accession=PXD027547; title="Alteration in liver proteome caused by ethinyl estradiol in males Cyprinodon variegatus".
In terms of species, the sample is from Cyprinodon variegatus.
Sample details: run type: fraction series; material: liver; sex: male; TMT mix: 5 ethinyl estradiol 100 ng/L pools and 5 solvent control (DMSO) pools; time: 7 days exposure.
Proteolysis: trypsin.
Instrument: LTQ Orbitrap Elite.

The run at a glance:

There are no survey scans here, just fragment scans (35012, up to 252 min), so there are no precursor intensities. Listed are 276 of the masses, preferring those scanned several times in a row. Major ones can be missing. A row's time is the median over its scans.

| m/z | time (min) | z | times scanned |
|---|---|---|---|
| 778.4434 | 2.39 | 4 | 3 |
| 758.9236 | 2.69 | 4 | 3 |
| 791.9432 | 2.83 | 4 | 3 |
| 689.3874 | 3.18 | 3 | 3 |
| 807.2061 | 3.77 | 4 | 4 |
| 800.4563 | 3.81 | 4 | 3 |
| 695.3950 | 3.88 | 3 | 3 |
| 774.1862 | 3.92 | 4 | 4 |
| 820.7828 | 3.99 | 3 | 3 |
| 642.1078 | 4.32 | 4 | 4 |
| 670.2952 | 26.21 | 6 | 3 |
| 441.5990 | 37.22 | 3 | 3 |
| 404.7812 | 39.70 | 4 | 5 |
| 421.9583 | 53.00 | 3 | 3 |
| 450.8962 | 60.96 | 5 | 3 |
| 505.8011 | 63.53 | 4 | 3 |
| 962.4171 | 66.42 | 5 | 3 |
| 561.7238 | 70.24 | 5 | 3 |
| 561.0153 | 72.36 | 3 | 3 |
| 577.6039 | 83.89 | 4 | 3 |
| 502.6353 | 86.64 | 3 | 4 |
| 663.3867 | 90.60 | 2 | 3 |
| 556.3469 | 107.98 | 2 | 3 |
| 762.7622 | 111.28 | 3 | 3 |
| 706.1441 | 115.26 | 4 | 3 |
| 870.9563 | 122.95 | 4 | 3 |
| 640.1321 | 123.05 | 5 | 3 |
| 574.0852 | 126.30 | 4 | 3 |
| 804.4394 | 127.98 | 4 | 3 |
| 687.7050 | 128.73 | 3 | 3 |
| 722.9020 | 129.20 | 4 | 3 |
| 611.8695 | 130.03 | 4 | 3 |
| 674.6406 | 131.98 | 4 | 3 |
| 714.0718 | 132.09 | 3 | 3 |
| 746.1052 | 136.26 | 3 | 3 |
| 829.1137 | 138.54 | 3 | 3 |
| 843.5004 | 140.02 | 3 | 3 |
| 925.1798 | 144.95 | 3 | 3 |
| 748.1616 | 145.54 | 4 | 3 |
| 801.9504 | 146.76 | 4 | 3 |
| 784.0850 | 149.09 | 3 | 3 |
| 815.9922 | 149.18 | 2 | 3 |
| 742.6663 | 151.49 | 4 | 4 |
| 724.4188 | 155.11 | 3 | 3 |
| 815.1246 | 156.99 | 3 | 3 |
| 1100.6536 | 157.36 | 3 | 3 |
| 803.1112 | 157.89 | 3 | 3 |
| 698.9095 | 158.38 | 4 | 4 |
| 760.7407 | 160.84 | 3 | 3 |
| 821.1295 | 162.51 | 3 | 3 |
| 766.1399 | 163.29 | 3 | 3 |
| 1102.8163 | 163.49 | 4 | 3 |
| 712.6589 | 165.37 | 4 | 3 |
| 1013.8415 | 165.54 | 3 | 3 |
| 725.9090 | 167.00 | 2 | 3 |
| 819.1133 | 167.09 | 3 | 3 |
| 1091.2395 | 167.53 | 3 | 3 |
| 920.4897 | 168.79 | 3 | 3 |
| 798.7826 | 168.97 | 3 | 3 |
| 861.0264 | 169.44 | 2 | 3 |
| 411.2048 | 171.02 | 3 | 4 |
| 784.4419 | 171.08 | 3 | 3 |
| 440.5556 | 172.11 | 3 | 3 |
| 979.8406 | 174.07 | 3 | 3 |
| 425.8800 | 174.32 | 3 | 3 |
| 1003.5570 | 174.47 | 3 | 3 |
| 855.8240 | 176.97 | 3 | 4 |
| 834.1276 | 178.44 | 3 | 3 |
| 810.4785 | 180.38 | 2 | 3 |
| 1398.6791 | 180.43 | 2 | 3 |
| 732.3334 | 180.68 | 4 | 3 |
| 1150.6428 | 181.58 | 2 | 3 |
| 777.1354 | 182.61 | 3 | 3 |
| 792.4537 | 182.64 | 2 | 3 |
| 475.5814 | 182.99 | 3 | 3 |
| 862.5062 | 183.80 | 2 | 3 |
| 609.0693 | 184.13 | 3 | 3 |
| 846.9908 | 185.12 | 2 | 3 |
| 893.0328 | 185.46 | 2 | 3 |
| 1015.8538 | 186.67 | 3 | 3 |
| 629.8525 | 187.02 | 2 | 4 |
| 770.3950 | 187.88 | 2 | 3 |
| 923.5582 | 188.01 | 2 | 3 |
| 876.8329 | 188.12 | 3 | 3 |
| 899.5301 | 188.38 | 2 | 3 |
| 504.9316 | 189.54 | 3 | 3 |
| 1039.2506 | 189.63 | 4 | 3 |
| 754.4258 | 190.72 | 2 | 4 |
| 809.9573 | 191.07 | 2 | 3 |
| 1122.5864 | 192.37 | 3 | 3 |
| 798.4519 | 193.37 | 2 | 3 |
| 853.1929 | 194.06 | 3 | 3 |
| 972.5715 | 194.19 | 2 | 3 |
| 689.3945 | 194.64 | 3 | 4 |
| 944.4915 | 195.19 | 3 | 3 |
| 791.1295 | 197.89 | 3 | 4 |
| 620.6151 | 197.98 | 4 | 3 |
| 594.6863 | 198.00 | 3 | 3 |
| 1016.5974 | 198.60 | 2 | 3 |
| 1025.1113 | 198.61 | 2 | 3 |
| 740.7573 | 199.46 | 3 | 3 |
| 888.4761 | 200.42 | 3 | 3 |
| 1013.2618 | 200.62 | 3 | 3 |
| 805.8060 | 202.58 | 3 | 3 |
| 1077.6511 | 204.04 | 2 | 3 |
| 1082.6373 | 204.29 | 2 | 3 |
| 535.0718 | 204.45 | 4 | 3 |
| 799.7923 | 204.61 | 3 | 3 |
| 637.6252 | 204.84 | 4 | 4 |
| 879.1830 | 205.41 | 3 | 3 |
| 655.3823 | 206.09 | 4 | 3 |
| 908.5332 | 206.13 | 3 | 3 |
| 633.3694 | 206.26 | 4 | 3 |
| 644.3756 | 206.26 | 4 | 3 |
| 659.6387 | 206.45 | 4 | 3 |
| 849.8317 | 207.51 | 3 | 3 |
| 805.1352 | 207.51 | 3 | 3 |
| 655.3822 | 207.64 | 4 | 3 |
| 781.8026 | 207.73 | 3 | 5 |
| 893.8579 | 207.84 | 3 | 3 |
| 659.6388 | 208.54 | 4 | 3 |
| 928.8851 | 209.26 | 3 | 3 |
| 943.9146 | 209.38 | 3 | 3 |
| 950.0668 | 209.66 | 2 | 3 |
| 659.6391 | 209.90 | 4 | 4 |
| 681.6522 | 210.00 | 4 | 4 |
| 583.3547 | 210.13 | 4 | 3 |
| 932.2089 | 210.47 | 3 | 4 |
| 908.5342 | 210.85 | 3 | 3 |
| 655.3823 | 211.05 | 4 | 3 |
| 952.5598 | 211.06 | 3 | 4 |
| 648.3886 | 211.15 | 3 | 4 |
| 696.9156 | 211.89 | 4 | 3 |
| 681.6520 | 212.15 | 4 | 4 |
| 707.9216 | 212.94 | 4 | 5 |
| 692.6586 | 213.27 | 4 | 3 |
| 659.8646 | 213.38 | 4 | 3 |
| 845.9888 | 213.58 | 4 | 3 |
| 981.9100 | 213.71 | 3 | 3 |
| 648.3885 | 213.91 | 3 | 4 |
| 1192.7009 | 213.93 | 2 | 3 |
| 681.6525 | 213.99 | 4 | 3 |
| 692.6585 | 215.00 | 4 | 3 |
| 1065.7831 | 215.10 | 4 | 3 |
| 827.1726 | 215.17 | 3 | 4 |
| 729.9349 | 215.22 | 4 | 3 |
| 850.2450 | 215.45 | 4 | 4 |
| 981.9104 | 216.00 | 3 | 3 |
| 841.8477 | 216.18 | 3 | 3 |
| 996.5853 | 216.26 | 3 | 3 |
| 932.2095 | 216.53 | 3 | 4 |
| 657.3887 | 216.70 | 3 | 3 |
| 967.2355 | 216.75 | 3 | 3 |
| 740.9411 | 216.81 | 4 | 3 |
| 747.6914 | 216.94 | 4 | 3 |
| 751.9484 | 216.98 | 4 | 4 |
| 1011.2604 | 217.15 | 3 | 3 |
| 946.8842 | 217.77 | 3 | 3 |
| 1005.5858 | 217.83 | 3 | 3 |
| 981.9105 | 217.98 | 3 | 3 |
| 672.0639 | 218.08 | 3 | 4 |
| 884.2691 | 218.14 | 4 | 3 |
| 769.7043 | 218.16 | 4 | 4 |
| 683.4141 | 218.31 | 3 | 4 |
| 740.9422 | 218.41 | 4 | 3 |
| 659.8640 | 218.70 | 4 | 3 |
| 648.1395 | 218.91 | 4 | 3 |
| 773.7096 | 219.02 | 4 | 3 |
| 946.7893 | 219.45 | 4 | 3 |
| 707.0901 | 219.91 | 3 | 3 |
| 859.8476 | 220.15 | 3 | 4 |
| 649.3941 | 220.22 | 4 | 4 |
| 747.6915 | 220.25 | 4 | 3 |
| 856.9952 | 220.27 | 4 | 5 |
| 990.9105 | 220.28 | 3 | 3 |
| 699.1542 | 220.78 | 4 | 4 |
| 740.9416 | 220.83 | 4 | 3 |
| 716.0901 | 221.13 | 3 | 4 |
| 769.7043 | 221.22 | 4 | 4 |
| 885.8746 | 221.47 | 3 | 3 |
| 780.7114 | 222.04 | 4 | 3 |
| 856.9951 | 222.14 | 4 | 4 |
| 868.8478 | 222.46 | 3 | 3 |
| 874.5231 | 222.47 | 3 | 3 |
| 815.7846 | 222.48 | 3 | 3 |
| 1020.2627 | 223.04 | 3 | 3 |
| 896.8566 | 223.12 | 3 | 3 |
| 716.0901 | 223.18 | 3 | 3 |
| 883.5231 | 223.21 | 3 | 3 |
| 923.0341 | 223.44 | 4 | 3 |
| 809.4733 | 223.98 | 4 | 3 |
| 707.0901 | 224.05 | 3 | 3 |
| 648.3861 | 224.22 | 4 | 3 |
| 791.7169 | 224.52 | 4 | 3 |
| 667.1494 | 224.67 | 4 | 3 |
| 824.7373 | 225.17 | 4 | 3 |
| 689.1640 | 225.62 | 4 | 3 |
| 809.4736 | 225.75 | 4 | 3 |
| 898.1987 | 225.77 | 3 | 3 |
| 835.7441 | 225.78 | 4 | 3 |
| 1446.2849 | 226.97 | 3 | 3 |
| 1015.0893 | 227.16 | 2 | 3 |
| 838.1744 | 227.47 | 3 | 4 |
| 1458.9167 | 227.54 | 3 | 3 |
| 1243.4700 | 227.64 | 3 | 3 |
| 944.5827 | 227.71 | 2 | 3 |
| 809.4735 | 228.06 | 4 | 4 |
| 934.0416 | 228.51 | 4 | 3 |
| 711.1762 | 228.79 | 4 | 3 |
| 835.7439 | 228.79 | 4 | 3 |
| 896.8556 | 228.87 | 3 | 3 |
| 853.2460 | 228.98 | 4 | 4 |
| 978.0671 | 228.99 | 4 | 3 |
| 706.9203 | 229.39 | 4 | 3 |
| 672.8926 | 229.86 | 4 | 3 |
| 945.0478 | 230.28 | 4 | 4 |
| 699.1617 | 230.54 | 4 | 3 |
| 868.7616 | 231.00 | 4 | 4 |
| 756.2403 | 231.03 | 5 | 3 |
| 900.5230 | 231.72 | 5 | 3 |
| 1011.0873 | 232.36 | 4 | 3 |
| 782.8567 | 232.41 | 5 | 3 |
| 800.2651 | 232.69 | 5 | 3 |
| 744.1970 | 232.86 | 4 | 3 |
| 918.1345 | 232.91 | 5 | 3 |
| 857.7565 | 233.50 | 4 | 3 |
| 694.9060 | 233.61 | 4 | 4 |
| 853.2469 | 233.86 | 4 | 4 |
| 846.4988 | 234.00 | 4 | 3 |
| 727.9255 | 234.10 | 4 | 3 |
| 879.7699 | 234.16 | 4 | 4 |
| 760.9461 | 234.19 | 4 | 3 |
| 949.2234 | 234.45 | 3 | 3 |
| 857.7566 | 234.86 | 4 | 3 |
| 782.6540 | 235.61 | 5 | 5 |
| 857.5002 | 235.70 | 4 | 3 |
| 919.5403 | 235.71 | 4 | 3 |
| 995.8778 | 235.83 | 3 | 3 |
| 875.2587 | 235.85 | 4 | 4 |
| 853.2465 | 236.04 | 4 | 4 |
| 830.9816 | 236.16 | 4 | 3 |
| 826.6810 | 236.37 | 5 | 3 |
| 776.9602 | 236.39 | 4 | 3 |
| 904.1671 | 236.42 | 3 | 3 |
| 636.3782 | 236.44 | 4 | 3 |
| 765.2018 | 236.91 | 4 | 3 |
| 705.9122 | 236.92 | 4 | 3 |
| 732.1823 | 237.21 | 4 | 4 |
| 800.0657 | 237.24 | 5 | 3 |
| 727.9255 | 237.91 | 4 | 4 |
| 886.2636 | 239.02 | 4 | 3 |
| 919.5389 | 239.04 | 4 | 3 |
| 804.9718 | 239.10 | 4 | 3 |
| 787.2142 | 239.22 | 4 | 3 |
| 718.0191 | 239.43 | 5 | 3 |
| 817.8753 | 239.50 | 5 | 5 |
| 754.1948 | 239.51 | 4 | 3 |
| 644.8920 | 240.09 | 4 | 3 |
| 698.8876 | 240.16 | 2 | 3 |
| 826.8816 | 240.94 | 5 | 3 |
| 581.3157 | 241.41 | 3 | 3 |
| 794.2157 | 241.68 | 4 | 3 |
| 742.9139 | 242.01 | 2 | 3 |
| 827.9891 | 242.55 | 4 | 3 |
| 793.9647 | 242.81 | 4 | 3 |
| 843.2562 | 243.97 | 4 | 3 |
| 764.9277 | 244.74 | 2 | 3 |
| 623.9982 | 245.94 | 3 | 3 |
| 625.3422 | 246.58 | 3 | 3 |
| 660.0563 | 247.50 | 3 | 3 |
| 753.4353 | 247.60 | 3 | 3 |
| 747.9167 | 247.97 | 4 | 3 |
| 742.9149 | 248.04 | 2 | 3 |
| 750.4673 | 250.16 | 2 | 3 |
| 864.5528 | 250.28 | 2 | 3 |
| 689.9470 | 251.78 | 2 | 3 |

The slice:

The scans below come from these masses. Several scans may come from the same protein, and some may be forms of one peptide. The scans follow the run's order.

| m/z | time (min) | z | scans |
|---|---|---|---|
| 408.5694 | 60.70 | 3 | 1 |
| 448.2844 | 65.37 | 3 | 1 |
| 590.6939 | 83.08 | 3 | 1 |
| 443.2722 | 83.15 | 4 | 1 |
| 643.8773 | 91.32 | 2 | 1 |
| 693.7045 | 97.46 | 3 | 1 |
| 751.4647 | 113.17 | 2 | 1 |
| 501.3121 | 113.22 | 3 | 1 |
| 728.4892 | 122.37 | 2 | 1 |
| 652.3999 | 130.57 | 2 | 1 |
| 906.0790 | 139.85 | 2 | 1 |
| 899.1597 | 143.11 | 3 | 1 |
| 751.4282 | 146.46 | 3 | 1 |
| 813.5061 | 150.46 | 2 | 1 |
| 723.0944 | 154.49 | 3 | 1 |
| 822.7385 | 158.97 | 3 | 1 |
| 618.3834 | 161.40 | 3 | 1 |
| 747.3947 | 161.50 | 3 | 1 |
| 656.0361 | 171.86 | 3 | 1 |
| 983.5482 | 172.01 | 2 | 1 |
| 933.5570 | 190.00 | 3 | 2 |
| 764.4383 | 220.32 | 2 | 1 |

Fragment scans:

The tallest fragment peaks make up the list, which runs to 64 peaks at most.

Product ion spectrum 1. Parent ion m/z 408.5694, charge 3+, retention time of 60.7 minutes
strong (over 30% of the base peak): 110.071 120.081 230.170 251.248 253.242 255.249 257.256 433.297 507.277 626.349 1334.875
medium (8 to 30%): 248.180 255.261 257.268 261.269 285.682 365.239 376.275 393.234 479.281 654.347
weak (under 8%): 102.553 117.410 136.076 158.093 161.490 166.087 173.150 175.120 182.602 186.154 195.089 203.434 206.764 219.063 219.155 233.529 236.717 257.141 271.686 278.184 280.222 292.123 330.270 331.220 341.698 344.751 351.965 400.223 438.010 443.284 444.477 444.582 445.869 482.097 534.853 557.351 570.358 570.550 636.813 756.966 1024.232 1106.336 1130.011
Ranking: no peptide assigned

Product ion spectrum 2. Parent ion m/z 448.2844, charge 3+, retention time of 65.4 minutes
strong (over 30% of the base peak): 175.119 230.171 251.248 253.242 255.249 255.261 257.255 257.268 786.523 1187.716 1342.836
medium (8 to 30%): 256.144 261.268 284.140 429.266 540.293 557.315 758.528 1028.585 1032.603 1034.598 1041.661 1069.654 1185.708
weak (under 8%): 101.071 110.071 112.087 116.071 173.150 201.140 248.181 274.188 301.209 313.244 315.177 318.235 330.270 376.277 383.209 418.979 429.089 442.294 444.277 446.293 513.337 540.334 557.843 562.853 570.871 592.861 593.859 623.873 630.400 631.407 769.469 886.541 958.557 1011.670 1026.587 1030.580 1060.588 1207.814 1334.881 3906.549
Ranking:
#1 [TMT6plex]-AQK[TMT6plex]PWVR (0.99)
From: Protein kinase C and casein kinase substrate in neurons 3 (A0A3Q2CI88)
Fragment annotation:
- 101.071: Q immonium
- 112.087: R-NH3 immonium
- 175.119: y1
- 230.171: cleaved tag
- 274.188: y2
- 301.209: b1
- 429.266: b2
- 442.294: b4^2
- 540.293: y4-NH3
- 557.315: y4
- 758.528: a3
- 786.523: b3
- 1041.661: a5
- 1069.654: b5
- 1342.836: precursor

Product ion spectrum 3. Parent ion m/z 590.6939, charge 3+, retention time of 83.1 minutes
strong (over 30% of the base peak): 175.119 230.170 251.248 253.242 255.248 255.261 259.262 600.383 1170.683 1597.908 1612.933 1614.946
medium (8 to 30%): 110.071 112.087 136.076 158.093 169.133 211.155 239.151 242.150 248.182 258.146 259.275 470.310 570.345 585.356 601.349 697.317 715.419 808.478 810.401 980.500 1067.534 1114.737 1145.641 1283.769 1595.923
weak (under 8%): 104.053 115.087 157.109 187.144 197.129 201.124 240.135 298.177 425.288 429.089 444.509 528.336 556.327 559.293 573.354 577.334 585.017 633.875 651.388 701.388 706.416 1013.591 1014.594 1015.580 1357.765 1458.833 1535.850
Ranking:
#1 RVTIMPK[TMT6plex]DIQLAR (0.99)
From: Core Histone H2A/H2B/H3 domain-containing protein (A0A3Q2DFY3)
Fragment annotation:
- 104.053: M immonium
- 112.087: R-NH3 immonium
- 157.109: y1-H2O
- 158.093: y1-NH3
- 175.119: y1
- 230.170: cleaved tag
- 239.151: b2-NH3
- 470.310: b4
- 528.336: b7^2
- 570.345: internal PK[TMT6plex]D
- 573.354: a5
- 577.334: b8-NH3^2
- 585.017: precursor-NH3^3
- 585.356: y8^2
- 600.383: y5
- 601.349: b5
- 633.875: b9-NH3^2
- 701.388: internal MPK[TMT6plex]D
- 706.416: b10^2
- 715.419: y6
- 1170.683: b8
- 1283.769: b9

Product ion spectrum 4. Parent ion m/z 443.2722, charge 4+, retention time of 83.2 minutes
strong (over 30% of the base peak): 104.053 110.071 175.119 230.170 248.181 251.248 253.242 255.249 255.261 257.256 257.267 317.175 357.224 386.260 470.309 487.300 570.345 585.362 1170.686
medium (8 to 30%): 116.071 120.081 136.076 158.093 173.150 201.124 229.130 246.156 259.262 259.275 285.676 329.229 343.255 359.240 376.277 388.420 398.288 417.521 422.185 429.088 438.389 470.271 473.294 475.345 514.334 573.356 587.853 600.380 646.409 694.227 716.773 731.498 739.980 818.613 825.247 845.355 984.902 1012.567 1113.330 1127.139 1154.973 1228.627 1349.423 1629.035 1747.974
The same neutral mass as scan 3, at another charge and at about the same time. Recurring here: scan 3's b4, b8, y1, y5 and y8^2.
Ranking:
#1 RVTIMPK[TMT6plex]DIQLAR (0.99)
From: Core Histone H2A/H2B/H3 domain-containing protein (A0A3Q2DFY3)
Fragment annotation:
- 104.053: M immonium
- 120.081: b2-NH3^2
- 158.093: y1-NH3
- 175.119: y1
- 229.130: y2-NH3
- 230.170: cleaved tag
- 246.156: y2
- 329.229: a3
- 357.224: b3
- 359.240: y3
- 470.271: y4-NH3
- 470.309: b4
- 487.300: y4
- 570.345: internal PK[TMT6plex]D
- 585.362: y8^2
- 600.380: y5
- 1170.686: b8

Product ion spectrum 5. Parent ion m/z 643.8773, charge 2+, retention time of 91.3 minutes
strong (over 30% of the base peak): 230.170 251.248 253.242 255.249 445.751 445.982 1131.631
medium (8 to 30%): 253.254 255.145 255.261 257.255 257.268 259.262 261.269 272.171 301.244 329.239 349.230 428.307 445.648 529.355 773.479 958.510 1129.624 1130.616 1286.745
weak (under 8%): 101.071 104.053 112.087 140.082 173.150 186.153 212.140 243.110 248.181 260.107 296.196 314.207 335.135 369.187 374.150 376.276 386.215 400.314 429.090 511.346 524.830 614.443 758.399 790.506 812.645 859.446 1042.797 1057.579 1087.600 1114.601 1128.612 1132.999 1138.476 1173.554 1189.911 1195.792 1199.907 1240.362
Ranking:
#1 [TMT6plex]-VVTIMQNPR (0.99)
From: Small ribosomal subunit protein uS13 (A0A3Q2CSD2)
Fragment annotation:
- 101.071: Q immonium
- 104.053: M immonium
- 112.087: R-NH3 immonium
- 230.170: cleaved tag
- 255.145: y2-NH3
- 272.171: y2
- 301.244: a1
- 329.239: b1
- 369.187: y3-NH3
- 386.215: y3
- 400.314: a2
- 428.307: b2
- 511.346: b3-H2O
- 529.355: b3
- 758.399: y6
- 773.479: b5
- 859.446: y7
- 958.510: y8
- 1286.745: precursor

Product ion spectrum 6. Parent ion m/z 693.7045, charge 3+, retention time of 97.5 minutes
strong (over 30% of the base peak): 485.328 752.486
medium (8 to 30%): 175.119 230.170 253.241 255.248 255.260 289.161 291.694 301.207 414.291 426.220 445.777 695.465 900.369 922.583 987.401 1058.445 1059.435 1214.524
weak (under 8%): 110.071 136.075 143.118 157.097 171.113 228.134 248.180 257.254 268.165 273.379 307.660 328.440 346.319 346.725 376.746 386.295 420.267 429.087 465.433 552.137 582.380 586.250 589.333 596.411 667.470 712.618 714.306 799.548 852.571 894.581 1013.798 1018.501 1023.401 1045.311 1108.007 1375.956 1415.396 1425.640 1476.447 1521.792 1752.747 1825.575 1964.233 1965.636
Ranking:
#1 [TMT6plex]-ALAPLGIGVASGEQC[Carbamidomethyl]HNR (0.99)
From: Mitochondrial enolase superfamily member 1 (A0A3Q2FF81)
Fragment annotation:
- 110.071: H immonium
- 143.118: internal LG-CO
- 157.097: internal GV
- 171.113: internal LG
- 175.119: y1
- 228.134: internal GIG
- 230.170: cleaved tag
- 268.165: internal PLG
- 289.161: y2
- 301.207: b1
- 386.295: a2
- 414.291: b2
- 426.220: y3
- 485.328: b3
- 582.380: b4
- 586.250: y4
- 667.470: a5
- 695.465: b5
- 714.306: y5
- 752.486: b6
- 900.369: y7
- 922.583: b8
- 987.401: y8
- 1058.445: y9
- 1214.524: y11

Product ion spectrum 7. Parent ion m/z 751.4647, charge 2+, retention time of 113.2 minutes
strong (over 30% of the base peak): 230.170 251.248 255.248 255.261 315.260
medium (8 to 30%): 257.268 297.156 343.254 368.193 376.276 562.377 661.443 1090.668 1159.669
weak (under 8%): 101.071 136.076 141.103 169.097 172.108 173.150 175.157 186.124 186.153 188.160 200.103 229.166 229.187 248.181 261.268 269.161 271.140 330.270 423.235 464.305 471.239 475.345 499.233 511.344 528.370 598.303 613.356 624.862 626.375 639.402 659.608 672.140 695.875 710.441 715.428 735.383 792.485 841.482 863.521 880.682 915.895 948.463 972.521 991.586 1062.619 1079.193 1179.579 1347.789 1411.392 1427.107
Ranking:
#1 [TMT6plex]-LPAQAMVSVK[TMT6plex] (0.99)
From: Kynurenine 3-monooxygenase (KMO, A0A3Q2CHD3)
Fragment annotation:
- 101.071: Q immonium
- 230.170: cleaved tag
- 271.140: internal AQA
- 297.156: internal PAQ
- 315.260: a1
- 343.254: b1
- 368.193: internal PAQA
- 376.276: y1
- 475.345: y2
- 499.233: internal PAQAM
- 511.344: b3
- 562.377: y3
- 598.303: internal PAQAMV
- 639.402: b4
- 661.443: y4
- 710.441: b5
- 792.485: y5
- 841.482: b6
- 863.521: y6
- 991.586: y7
- 1062.619: y8
- 1159.669: y9

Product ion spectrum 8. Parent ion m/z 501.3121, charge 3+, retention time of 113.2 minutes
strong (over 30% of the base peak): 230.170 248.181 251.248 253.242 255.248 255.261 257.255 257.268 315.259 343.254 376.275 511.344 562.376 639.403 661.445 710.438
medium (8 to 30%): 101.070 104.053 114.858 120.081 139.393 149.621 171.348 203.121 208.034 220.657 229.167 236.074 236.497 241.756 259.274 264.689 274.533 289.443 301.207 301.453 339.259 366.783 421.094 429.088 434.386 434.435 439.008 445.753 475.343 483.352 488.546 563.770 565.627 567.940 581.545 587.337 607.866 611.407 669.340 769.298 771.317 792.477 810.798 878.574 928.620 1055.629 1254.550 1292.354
Same neutral mass as scan 7, at another charge and at about the same time. Shared peaks include scan 7's b3, b4, b5, y1, y2, y3, y4 and y5.
Ranking:
#1 [TMT6plex]-LPAQAMVSVK[TMT6plex] (0.99)
From: Kynurenine 3-monooxygenase (KMO, A0A3Q2CHD3)
Fragment annotation:
- 101.070: Q immonium
- 104.053: M immonium
- 230.170: cleaved tag
- 315.259: a1
- 343.254: b1
- 376.275: y1
- 475.343: y2
- 483.352: a3
- 511.344: b3
- 562.376: y3
- 611.407: a4
- 639.403: b4
- 661.445: y4
- 710.438: b5
- 792.477: y5

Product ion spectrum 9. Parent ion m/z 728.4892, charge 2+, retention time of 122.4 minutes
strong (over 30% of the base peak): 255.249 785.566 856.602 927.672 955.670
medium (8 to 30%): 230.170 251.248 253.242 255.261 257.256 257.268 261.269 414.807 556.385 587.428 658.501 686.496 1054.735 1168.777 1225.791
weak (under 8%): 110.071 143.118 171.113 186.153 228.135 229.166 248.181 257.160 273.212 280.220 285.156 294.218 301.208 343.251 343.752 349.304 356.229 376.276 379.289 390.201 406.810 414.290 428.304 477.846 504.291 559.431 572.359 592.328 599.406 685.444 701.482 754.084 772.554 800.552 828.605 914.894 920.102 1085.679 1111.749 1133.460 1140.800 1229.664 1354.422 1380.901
Ranking:
#1 [TMT6plex]-K[TMT6plex]VVAVVGGGLV (0.99)
From: Kynurenine 3-monooxygenase (KMO, A0A3Q2CHD3)
Fragment annotation:
- 143.118: internal VA-CO
- 171.113: internal VA
- 228.135: internal GGL
- 230.170: cleaved tag
- 285.156: internal GGGL
- 556.385: b7^2
- 559.431: a1
- 587.428: b1
- 658.501: a2
- 686.496: b2
- 785.566: b3
- 828.605: a4
- 856.602: b4
- 927.672: a5
- 955.670: b5
- 1054.735: b6
- 1111.749: b7
- 1168.777: b8
- 1225.791: b9

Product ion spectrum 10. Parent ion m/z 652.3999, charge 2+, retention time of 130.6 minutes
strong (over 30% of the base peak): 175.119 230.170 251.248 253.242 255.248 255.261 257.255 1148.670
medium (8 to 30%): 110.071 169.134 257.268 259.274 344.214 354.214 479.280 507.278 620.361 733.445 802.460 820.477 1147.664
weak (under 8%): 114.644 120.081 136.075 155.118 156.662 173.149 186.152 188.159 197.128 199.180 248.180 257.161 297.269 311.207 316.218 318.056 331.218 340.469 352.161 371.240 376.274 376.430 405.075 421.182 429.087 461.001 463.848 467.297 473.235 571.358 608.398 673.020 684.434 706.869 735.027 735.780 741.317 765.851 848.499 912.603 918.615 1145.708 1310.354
Ranking:
#1 [TMT6plex]-NYLLSLPVR (0.99)
From: mitogen-activated protein kinase (A0A3Q2D9I5)
Fragment annotation:
- 136.075: Y immonium
- 175.119: y1
- 230.170: cleaved tag
- 257.161: y2-NH3
- 316.218: a1
- 344.214: b1
- 354.214: y3-NH3
- 371.240: y3
- 467.297: y4-NH3
- 479.280: a2
- 507.278: b2
- 571.358: y5
- 620.361: b3
- 684.434: y6
- 733.445: b4
- 802.460: b5-H2O
- 820.477: b5

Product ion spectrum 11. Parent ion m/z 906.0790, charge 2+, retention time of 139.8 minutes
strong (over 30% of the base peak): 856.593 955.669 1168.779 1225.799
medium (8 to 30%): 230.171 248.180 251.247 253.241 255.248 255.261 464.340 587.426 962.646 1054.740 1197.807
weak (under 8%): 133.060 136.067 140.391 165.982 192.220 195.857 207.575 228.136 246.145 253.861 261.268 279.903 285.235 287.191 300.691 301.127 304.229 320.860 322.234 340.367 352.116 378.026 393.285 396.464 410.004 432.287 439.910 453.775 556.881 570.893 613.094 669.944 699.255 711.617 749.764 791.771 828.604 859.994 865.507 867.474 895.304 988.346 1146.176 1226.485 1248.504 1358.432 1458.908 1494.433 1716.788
Compared with scan 9, this peptide measures about 355.18 Da heavier. Shared peaks include that scan's b1, b4, b5, b6, b8 and b9.
Ranking:
#1 [TMT6plex]-K[TMT6plex]VVAVVGGGLVGALN (0.99)
From: Kynurenine 3-monooxygenase (KMO, A0A3Q2CHD3)
Fragment annotation:
- 133.060: y1
- 228.136: y2-H2O
- 230.171: cleaved tag
- 246.145: y2
- 587.426: b1
- 669.944: b10^2
- 828.604: a4
- 856.593: b4
- 955.669: b5
- 1054.740: b6
- 1168.779: b8
- 1197.807: a9
- 1225.799: b9

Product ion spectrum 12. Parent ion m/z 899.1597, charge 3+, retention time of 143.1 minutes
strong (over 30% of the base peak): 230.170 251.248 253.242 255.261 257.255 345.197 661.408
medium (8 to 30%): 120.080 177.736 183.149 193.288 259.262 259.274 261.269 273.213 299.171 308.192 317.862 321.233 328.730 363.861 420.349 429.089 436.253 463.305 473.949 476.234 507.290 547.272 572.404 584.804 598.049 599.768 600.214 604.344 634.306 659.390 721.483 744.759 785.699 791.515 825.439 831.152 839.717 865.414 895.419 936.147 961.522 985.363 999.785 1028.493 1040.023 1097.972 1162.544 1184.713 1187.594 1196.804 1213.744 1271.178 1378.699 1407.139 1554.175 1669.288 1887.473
Ranking:
#1 [TMT6plex]-DMASFNQRPIIFALSNPTSK[TMT6plex] (0.90)
From: Malic enzyme (A0A3Q2C6D4)
Fragment annotation:
- 120.080: F immonium
- 230.170: cleaved tag
- 345.197: b1
- 463.305: y2
- 476.234: b2
- 547.272: b3
- 634.306: b4
- 661.408: y4
- 825.439: b12^2
- 895.419: b6
- 1162.544: b8-NH3

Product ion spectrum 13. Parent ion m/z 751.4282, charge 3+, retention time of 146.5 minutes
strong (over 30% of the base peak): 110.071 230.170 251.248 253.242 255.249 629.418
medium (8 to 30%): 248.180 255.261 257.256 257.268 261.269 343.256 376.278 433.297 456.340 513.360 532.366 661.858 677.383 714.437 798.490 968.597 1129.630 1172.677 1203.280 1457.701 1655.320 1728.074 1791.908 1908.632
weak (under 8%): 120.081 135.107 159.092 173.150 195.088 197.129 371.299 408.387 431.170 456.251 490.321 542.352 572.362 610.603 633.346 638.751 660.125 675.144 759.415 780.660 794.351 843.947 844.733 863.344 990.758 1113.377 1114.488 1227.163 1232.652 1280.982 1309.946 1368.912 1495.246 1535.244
Ranking:
#1 [TMT6plex]-ILGLGDLGC[Carbamidomethyl]HGMGIPVGK[TMT6plex] (0.99)
From: Malic enzyme (A0A3Q2C6D4)
Fragment annotation:
- 110.071: H immonium
- 230.170: cleaved tag
- 343.256: b1
- 376.278: y1
- 433.297: y2
- 456.340: b2
- 513.360: b3
- 532.366: y3
- 629.418: y4
- 633.346: b10^2
- 661.858: b11^2
- 798.490: b6
- 968.597: b8

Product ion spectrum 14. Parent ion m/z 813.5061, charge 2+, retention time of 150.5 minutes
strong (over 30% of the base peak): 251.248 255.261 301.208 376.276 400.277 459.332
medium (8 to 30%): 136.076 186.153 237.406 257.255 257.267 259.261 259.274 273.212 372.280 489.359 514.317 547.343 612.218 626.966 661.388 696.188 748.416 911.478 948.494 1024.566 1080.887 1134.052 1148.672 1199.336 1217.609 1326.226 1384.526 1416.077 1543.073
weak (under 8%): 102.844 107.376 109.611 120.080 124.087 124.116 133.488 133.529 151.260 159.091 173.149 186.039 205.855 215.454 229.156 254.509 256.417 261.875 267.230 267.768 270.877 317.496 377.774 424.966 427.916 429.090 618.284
Ranking:
#1 [TMT6plex]-AVFGGSYLLIK[TMT6plex] (0.99)
From: Kynurenine 3-monooxygenase (KMO, A0A3Q2CHD3)
Fragment annotation:
- 120.080: F immonium
- 136.076: Y immonium
- 273.212: a1
- 301.208: b1
- 372.280: a2
- 376.276: y1
- 400.277: b2
- 489.359: y2
- 547.343: b3
- 661.388: b5
- 748.416: b6
- 911.478: b7
- 1024.566: b8

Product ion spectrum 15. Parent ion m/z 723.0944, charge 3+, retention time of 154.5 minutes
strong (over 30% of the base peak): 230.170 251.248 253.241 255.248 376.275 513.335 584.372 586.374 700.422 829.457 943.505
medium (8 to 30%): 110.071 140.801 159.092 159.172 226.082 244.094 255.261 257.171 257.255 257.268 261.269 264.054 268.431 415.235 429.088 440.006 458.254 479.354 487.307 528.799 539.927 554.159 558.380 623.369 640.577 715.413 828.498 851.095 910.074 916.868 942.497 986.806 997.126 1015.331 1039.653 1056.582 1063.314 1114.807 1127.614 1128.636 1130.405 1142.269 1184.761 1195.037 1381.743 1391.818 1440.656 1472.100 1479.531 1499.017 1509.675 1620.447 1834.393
Ranking:
#1 [TMT6plex]-LGSVNENLAVLLMAHK[TMT6plex] (0.99)
From: Mitochondrial enolase superfamily member 1 (A0A3Q2FF81)
Fragment annotation:
- 110.071: H immonium
- 230.170: cleaved tag
- 257.171: y2^2
- 376.275: y1
- 487.307: b3
- 513.335: y2
- 558.380: a4
- 584.372: y3
- 586.374: b4
- 700.422: b5
- 715.413: y4
- 828.498: y5
- 829.457: b6
- 943.505: b7
- 1056.582: b8

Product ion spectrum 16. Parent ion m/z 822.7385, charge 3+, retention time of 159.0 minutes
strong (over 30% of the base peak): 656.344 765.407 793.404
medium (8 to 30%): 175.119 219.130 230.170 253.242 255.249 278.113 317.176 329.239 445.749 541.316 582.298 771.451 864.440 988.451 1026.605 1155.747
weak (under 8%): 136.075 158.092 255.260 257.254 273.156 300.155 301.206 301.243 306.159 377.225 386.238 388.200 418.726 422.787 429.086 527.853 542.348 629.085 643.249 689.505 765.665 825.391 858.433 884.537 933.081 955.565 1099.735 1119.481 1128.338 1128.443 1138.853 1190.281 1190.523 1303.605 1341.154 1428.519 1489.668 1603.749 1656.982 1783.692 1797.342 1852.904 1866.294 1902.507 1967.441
Ranking:
#1 [TMT6plex]-VPDDHAIADLAMYNYIEMR (0.99)
From: Kynurenine 3-monooxygenase (KMO, A0A3Q2CHD3)
Fragment annotation:
- 136.075: Y immonium
- 158.092: y1-NH3
- 175.119: y1
- 230.170: cleaved tag
- 278.113: internal YN
- 300.155: internal IAD
- 301.243: a1
- 306.159: y2
- 329.239: b1
- 388.200: b5-H2O^2
- 541.316: b3
- 582.298: b9^2
- 656.344: b4
- 765.407: a5
- 793.404: b5
- 825.391: y6
- 864.440: b6
- 988.451: y7
- 1119.481: y8
- 1190.523: y9
- 1303.605: y10
- 1489.668: y12

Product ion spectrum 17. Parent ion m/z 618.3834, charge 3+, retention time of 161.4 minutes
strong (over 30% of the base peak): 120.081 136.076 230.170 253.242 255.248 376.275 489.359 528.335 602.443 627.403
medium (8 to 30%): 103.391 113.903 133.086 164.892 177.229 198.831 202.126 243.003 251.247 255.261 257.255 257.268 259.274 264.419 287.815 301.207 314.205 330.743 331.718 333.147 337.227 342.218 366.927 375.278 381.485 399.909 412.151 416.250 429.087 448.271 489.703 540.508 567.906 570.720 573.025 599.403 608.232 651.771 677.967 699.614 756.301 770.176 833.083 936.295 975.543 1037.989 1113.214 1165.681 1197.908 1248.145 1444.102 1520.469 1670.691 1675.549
Against scan 14, the neutral mass is about 227.13 Da heavier. Recurring here: that scan's b1, y1 and y2. Moved by the same mass: that scan's b2 to 627.403 (b5 here), b6 to 975.543 (b9 here).
Ranking:
#1 [TMT6plex]-AVGAVFGGSYLLIK[TMT6plex] (0.99)
From: Kynurenine 3-monooxygenase (KMO, A0A3Q2CHD3)
Fragment annotation:
- 120.081: F immonium
- 136.076: Y immonium
- 230.170: cleaved tag
- 301.207: b1
- 376.275: y1
- 489.359: y2
- 528.335: b4
- 602.443: y3
- 627.403: b5
- 975.543: b9

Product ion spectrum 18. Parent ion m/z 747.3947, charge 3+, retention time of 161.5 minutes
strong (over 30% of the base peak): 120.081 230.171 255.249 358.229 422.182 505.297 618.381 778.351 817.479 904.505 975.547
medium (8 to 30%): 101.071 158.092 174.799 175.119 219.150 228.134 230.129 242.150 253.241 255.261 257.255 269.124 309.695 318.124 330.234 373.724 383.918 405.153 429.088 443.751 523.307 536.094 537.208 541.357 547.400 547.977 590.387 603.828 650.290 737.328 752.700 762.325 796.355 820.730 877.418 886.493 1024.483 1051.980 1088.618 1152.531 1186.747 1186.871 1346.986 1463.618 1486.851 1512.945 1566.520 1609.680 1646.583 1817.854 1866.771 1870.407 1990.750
Ranking:
#1 [TMT6plex]-QFLQASALQFVQIDSC[Carbamidomethyl]R (0.99)
From: Mitochondrial enolase superfamily member 1 (A0A3Q2FF81)
Fragment annotation:
- 101.071: Q immonium
- 120.081: F immonium
- 158.092: y1-NH3
- 175.119: y1
- 228.134: internal VQ
- 230.171: cleaved tag
- 242.150: internal LQ
- 318.124: y2-NH3
- 330.234: a1
- 358.229: b1
- 405.153: y3-NH3
- 422.182: y3
- 505.297: b2
- 537.208: y4
- 590.387: a3
- 618.381: b3
- 650.290: y5
- 778.351: y6
- 817.479: b5
- 877.418: y7
- 886.493: b6-H2O
- 904.505: b6
- 975.547: b7
- 1024.483: y8
- 1088.618: b8

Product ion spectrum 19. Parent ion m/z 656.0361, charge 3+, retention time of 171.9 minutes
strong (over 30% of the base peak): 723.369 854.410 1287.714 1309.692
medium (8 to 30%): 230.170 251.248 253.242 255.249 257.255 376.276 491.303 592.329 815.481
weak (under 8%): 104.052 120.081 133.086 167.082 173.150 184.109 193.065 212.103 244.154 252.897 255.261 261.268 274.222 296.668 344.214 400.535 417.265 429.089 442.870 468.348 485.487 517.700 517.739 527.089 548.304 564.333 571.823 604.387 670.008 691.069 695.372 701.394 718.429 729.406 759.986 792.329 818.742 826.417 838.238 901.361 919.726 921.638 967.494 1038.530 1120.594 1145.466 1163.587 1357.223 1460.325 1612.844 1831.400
Ranking:
#1 [TMT6plex]-NTFMMIALPNLDK[TMT6plex] (0.99)
From: Kynurenine 3-monooxygenase (KMO, A0A3Q2CHD3)
Fragment annotation:
- 104.052: M immonium
- 120.081: F immonium
- 230.170: cleaved tag
- 344.214: b1
- 376.276: y1
- 417.265: a2
- 491.303: y2
- 564.333: a3
- 592.329: b3
- 604.387: y3
- 695.372: a4
- 718.429: y4
- 723.369: b4
- 815.481: y5
- 826.417: a5
- 854.410: b5
- 967.494: b6
- 1038.530: b7

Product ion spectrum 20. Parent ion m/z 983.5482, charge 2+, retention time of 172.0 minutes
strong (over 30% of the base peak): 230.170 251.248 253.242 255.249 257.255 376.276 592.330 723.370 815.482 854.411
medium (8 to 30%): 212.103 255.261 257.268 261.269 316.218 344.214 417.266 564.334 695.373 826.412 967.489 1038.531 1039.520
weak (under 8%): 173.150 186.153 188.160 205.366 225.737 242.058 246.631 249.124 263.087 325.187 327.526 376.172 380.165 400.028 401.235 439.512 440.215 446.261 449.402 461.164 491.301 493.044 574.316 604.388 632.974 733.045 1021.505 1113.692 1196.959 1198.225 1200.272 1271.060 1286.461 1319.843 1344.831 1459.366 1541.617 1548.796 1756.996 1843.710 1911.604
Same neutral mass as scan 19, in a different charge state and at about the same time. Recurring here: scan 19's b4, b5, b6, b7, y1, y2, y3 and y5.
Ranking:
#1 [TMT6plex]-NTFMMIALPNLDK[TMT6plex] (0.99)
From: Kynurenine 3-monooxygenase (KMO, A0A3Q2CHD3)
Fragment annotation:
- 230.170: cleaved tag
- 316.218: a1
- 325.187: internal LPN
- 344.214: b1
- 376.172: internal MMI
- 376.276: y1
- 380.165: internal TFM
- 417.266: a2
- 440.215: internal PNLD
- 491.301: y2
- 564.334: a3
- 574.316: b3-H2O
- 592.330: b3
- 604.388: y3
- 695.373: a4
- 723.370: b4
- 815.482: y5
- 826.412: a5
- 854.411: b5
- 967.489: b6
- 1021.505: b7-NH3
- 1038.531: b7

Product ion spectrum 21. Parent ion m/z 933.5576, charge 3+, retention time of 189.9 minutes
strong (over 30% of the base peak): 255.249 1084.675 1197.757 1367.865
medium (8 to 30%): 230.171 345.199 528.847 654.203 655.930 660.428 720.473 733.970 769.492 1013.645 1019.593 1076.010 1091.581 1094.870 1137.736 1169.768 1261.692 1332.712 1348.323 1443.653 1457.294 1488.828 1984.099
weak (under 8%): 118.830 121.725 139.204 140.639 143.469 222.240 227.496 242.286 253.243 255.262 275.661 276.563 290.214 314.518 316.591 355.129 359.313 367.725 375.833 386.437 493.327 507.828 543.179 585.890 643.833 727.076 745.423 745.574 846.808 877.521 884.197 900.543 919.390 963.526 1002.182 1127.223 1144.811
Ranking:
#1 [TMT6plex]-DLK[TMT6plex]PTAIIGVAAVAGAFSEQIIR (0.99)
From: Malic enzyme (A0A3Q2C6D4)
Fragment annotation:
- 230.171: cleaved tag
- 345.199: b1
- 655.930: b8^2
- 733.970: b10^2
- 745.423: y6
- 769.492: b11^2
- 963.526: y8
- 1013.645: b5
- 1084.675: b6
- 1091.581: y10
- 1169.768: a7
- 1197.757: b7
- 1261.692: y12
- 1332.712: y13
- 1367.865: b9
- 1488.828: y15
- 1984.099: y20

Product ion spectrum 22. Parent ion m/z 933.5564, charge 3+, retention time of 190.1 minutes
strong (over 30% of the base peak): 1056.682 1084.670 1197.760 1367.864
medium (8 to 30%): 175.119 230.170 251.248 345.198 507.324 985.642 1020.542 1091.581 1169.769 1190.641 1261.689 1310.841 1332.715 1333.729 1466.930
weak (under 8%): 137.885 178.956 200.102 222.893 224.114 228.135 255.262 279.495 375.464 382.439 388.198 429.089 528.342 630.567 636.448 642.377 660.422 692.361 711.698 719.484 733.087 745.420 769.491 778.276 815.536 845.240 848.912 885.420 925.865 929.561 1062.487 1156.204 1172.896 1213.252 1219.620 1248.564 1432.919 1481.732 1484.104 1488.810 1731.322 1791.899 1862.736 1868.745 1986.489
The same precursor as scan 21 and at about the same time. Recurring here: that scan's b7, b9, b11^2, y6, y10, y12, y13 and y15.
Ranking:
#1 [TMT6plex]-DLK[TMT6plex]PTAIIGVAAVAGAFSEQIIR (0.99)
From: Malic enzyme (A0A3Q2C6D4)
Fragment annotation:
- 175.119: y1
- 200.102: internal AGA
- 228.135: internal GVA
- 230.170: cleaved tag
- 345.198: b1
- 507.324: b5^2
- 745.420: y6
- 769.491: b11^2
- 815.536: b3
- 1020.542: y9
- 1056.682: a6
- 1084.670: b6
- 1091.581: y10
- 1169.769: a7
- 1190.641: y11
- 1197.760: b7
- 1261.689: y12
- 1310.841: b8
- 1332.715: y13
- 1333.729: y13 13C
- 1367.864: b9
- 1466.930: b10
- 1488.810: y15

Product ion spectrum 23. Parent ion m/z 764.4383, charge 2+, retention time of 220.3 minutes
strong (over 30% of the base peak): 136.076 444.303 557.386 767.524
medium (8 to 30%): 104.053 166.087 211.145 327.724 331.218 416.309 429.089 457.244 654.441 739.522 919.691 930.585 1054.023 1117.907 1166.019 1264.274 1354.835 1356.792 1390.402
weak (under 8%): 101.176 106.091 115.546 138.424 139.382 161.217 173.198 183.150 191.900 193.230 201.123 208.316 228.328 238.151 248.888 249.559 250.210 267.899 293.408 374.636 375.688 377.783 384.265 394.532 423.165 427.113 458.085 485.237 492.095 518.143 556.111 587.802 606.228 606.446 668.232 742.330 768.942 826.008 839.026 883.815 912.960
Ranking:
#1 [TMT6plex]-TIIPLYTMVTF (0.99)
From: Kynurenine 3-monooxygenase (KMO, A0A3Q2CHD3)
Fragment annotation:
- 104.053: M immonium
- 136.076: Y immonium
- 166.087: y1
- 183.150: internal IP-CO
- 201.123: internal VT
- 211.145: internal IP
- 331.218: b1
- 416.309: a2
- 444.303: b2
- 557.386: b3
- 654.441: b4
- 767.524: b5
- 930.585: b6

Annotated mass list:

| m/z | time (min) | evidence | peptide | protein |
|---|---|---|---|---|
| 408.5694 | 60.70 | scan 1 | unknown | - |
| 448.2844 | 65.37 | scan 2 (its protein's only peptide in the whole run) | [TMT6plex]-AQK[TMT6plex]PWVR | Protein kinase C and casein kinase substrate in neurons 3 (A0A3Q2CI88) (rests on one peptide) |
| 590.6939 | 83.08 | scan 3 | RVTIMPK[TMT6plex]DIQLAR | Core Histone H2A/H2B/H3 domain-containing protein (A0A3Q2DFY3) |
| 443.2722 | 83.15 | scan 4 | RVTIMPK[TMT6plex]DIQLAR | Core Histone H2A/H2B/H3 domain-containing protein (A0A3Q2DFY3) |
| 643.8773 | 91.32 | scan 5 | [TMT6plex]-VVTIMQNPR | Small ribosomal subunit protein uS13 (A0A3Q2CSD2) |
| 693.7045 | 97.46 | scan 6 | [TMT6plex]-ALAPLGIGVASGEQC[Carbamidomethyl]HNR | Mitochondrial enolase superfamily member 1 (A0A3Q2FF81) |
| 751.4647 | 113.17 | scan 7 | [TMT6plex]-LPAQAMVSVK[TMT6plex] | KMO |
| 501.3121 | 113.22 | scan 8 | [TMT6plex]-LPAQAMVSVK[TMT6plex] | KMO |
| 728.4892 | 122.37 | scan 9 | [TMT6plex]-K[TMT6plex]VVAVVGGGLV | KMO |
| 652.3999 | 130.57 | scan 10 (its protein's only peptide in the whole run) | [TMT6plex]-NYLLSLPVR | mitogen-activated protein kinase (A0A3Q2D9I5) (rests on one peptide) |
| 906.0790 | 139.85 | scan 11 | [TMT6plex]-K[TMT6plex]VVAVVGGGLVGALN | KMO |
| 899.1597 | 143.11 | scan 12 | [TMT6plex]-DMASFNQRPIIFALSNPTSK[TMT6plex] | Malic enzyme (A0A3Q2C6D4) |
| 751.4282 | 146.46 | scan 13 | [TMT6plex]-ILGLGDLGC[Carbamidomethyl]HGMGIPVGK[TMT6plex] | Malic enzyme (A0A3Q2C6D4) |
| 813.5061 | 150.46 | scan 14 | [TMT6plex]-AVFGGSYLLIK[TMT6plex] | KMO |
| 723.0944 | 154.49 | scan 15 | [TMT6plex]-LGSVNENLAVLLMAHK[TMT6plex] | Mitochondrial enolase superfamily member 1 (A0A3Q2FF81) |
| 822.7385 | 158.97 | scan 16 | [TMT6plex]-VPDDHAIADLAMYNYIEMR | KMO |
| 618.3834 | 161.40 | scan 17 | [TMT6plex]-AVGAVFGGSYLLIK[TMT6plex] | KMO |
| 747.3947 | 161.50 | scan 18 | [TMT6plex]-QFLQASALQFVQIDSC[Carbamidomethyl]R | Mitochondrial enolase superfamily member 1 (A0A3Q2FF81) |
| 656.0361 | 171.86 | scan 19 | [TMT6plex]-NTFMMIALPNLDK[TMT6plex] | KMO |
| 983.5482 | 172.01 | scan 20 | [TMT6plex]-NTFMMIALPNLDK[TMT6plex] | KMO |
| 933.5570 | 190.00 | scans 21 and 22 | [TMT6plex]-DLK[TMT6plex]PTAIIGVAAVAGAFSEQIIR | Malic enzyme (A0A3Q2C6D4) |
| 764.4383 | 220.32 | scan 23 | [TMT6plex]-TIIPLYTMVTF | KMO |

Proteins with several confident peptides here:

- Scans 6, 15 and 18: 3 peptides of Mitochondrial enolase superfamily member 1 (A0A3Q2FF81). These scans cover residues 290-307 and 312-344 of its 410 residues.
- Scans 7, 8, 9, 11, 14, 16, 17, 19, 20 and 23: 8 peptides of Kynurenine 3-monooxygenase (KMO, A0A3Q2CHD3). These scans cover residues 12-26, 222-234, 283-292, 353-371, 396-406 and 433-446 of its 480 residues.
- Scans 12, 13, 21 and 22: 3 peptides of Malic enzyme (A0A3Q2C6D4). These scans cover residues 173-190 and 387-429 of its 588 residues.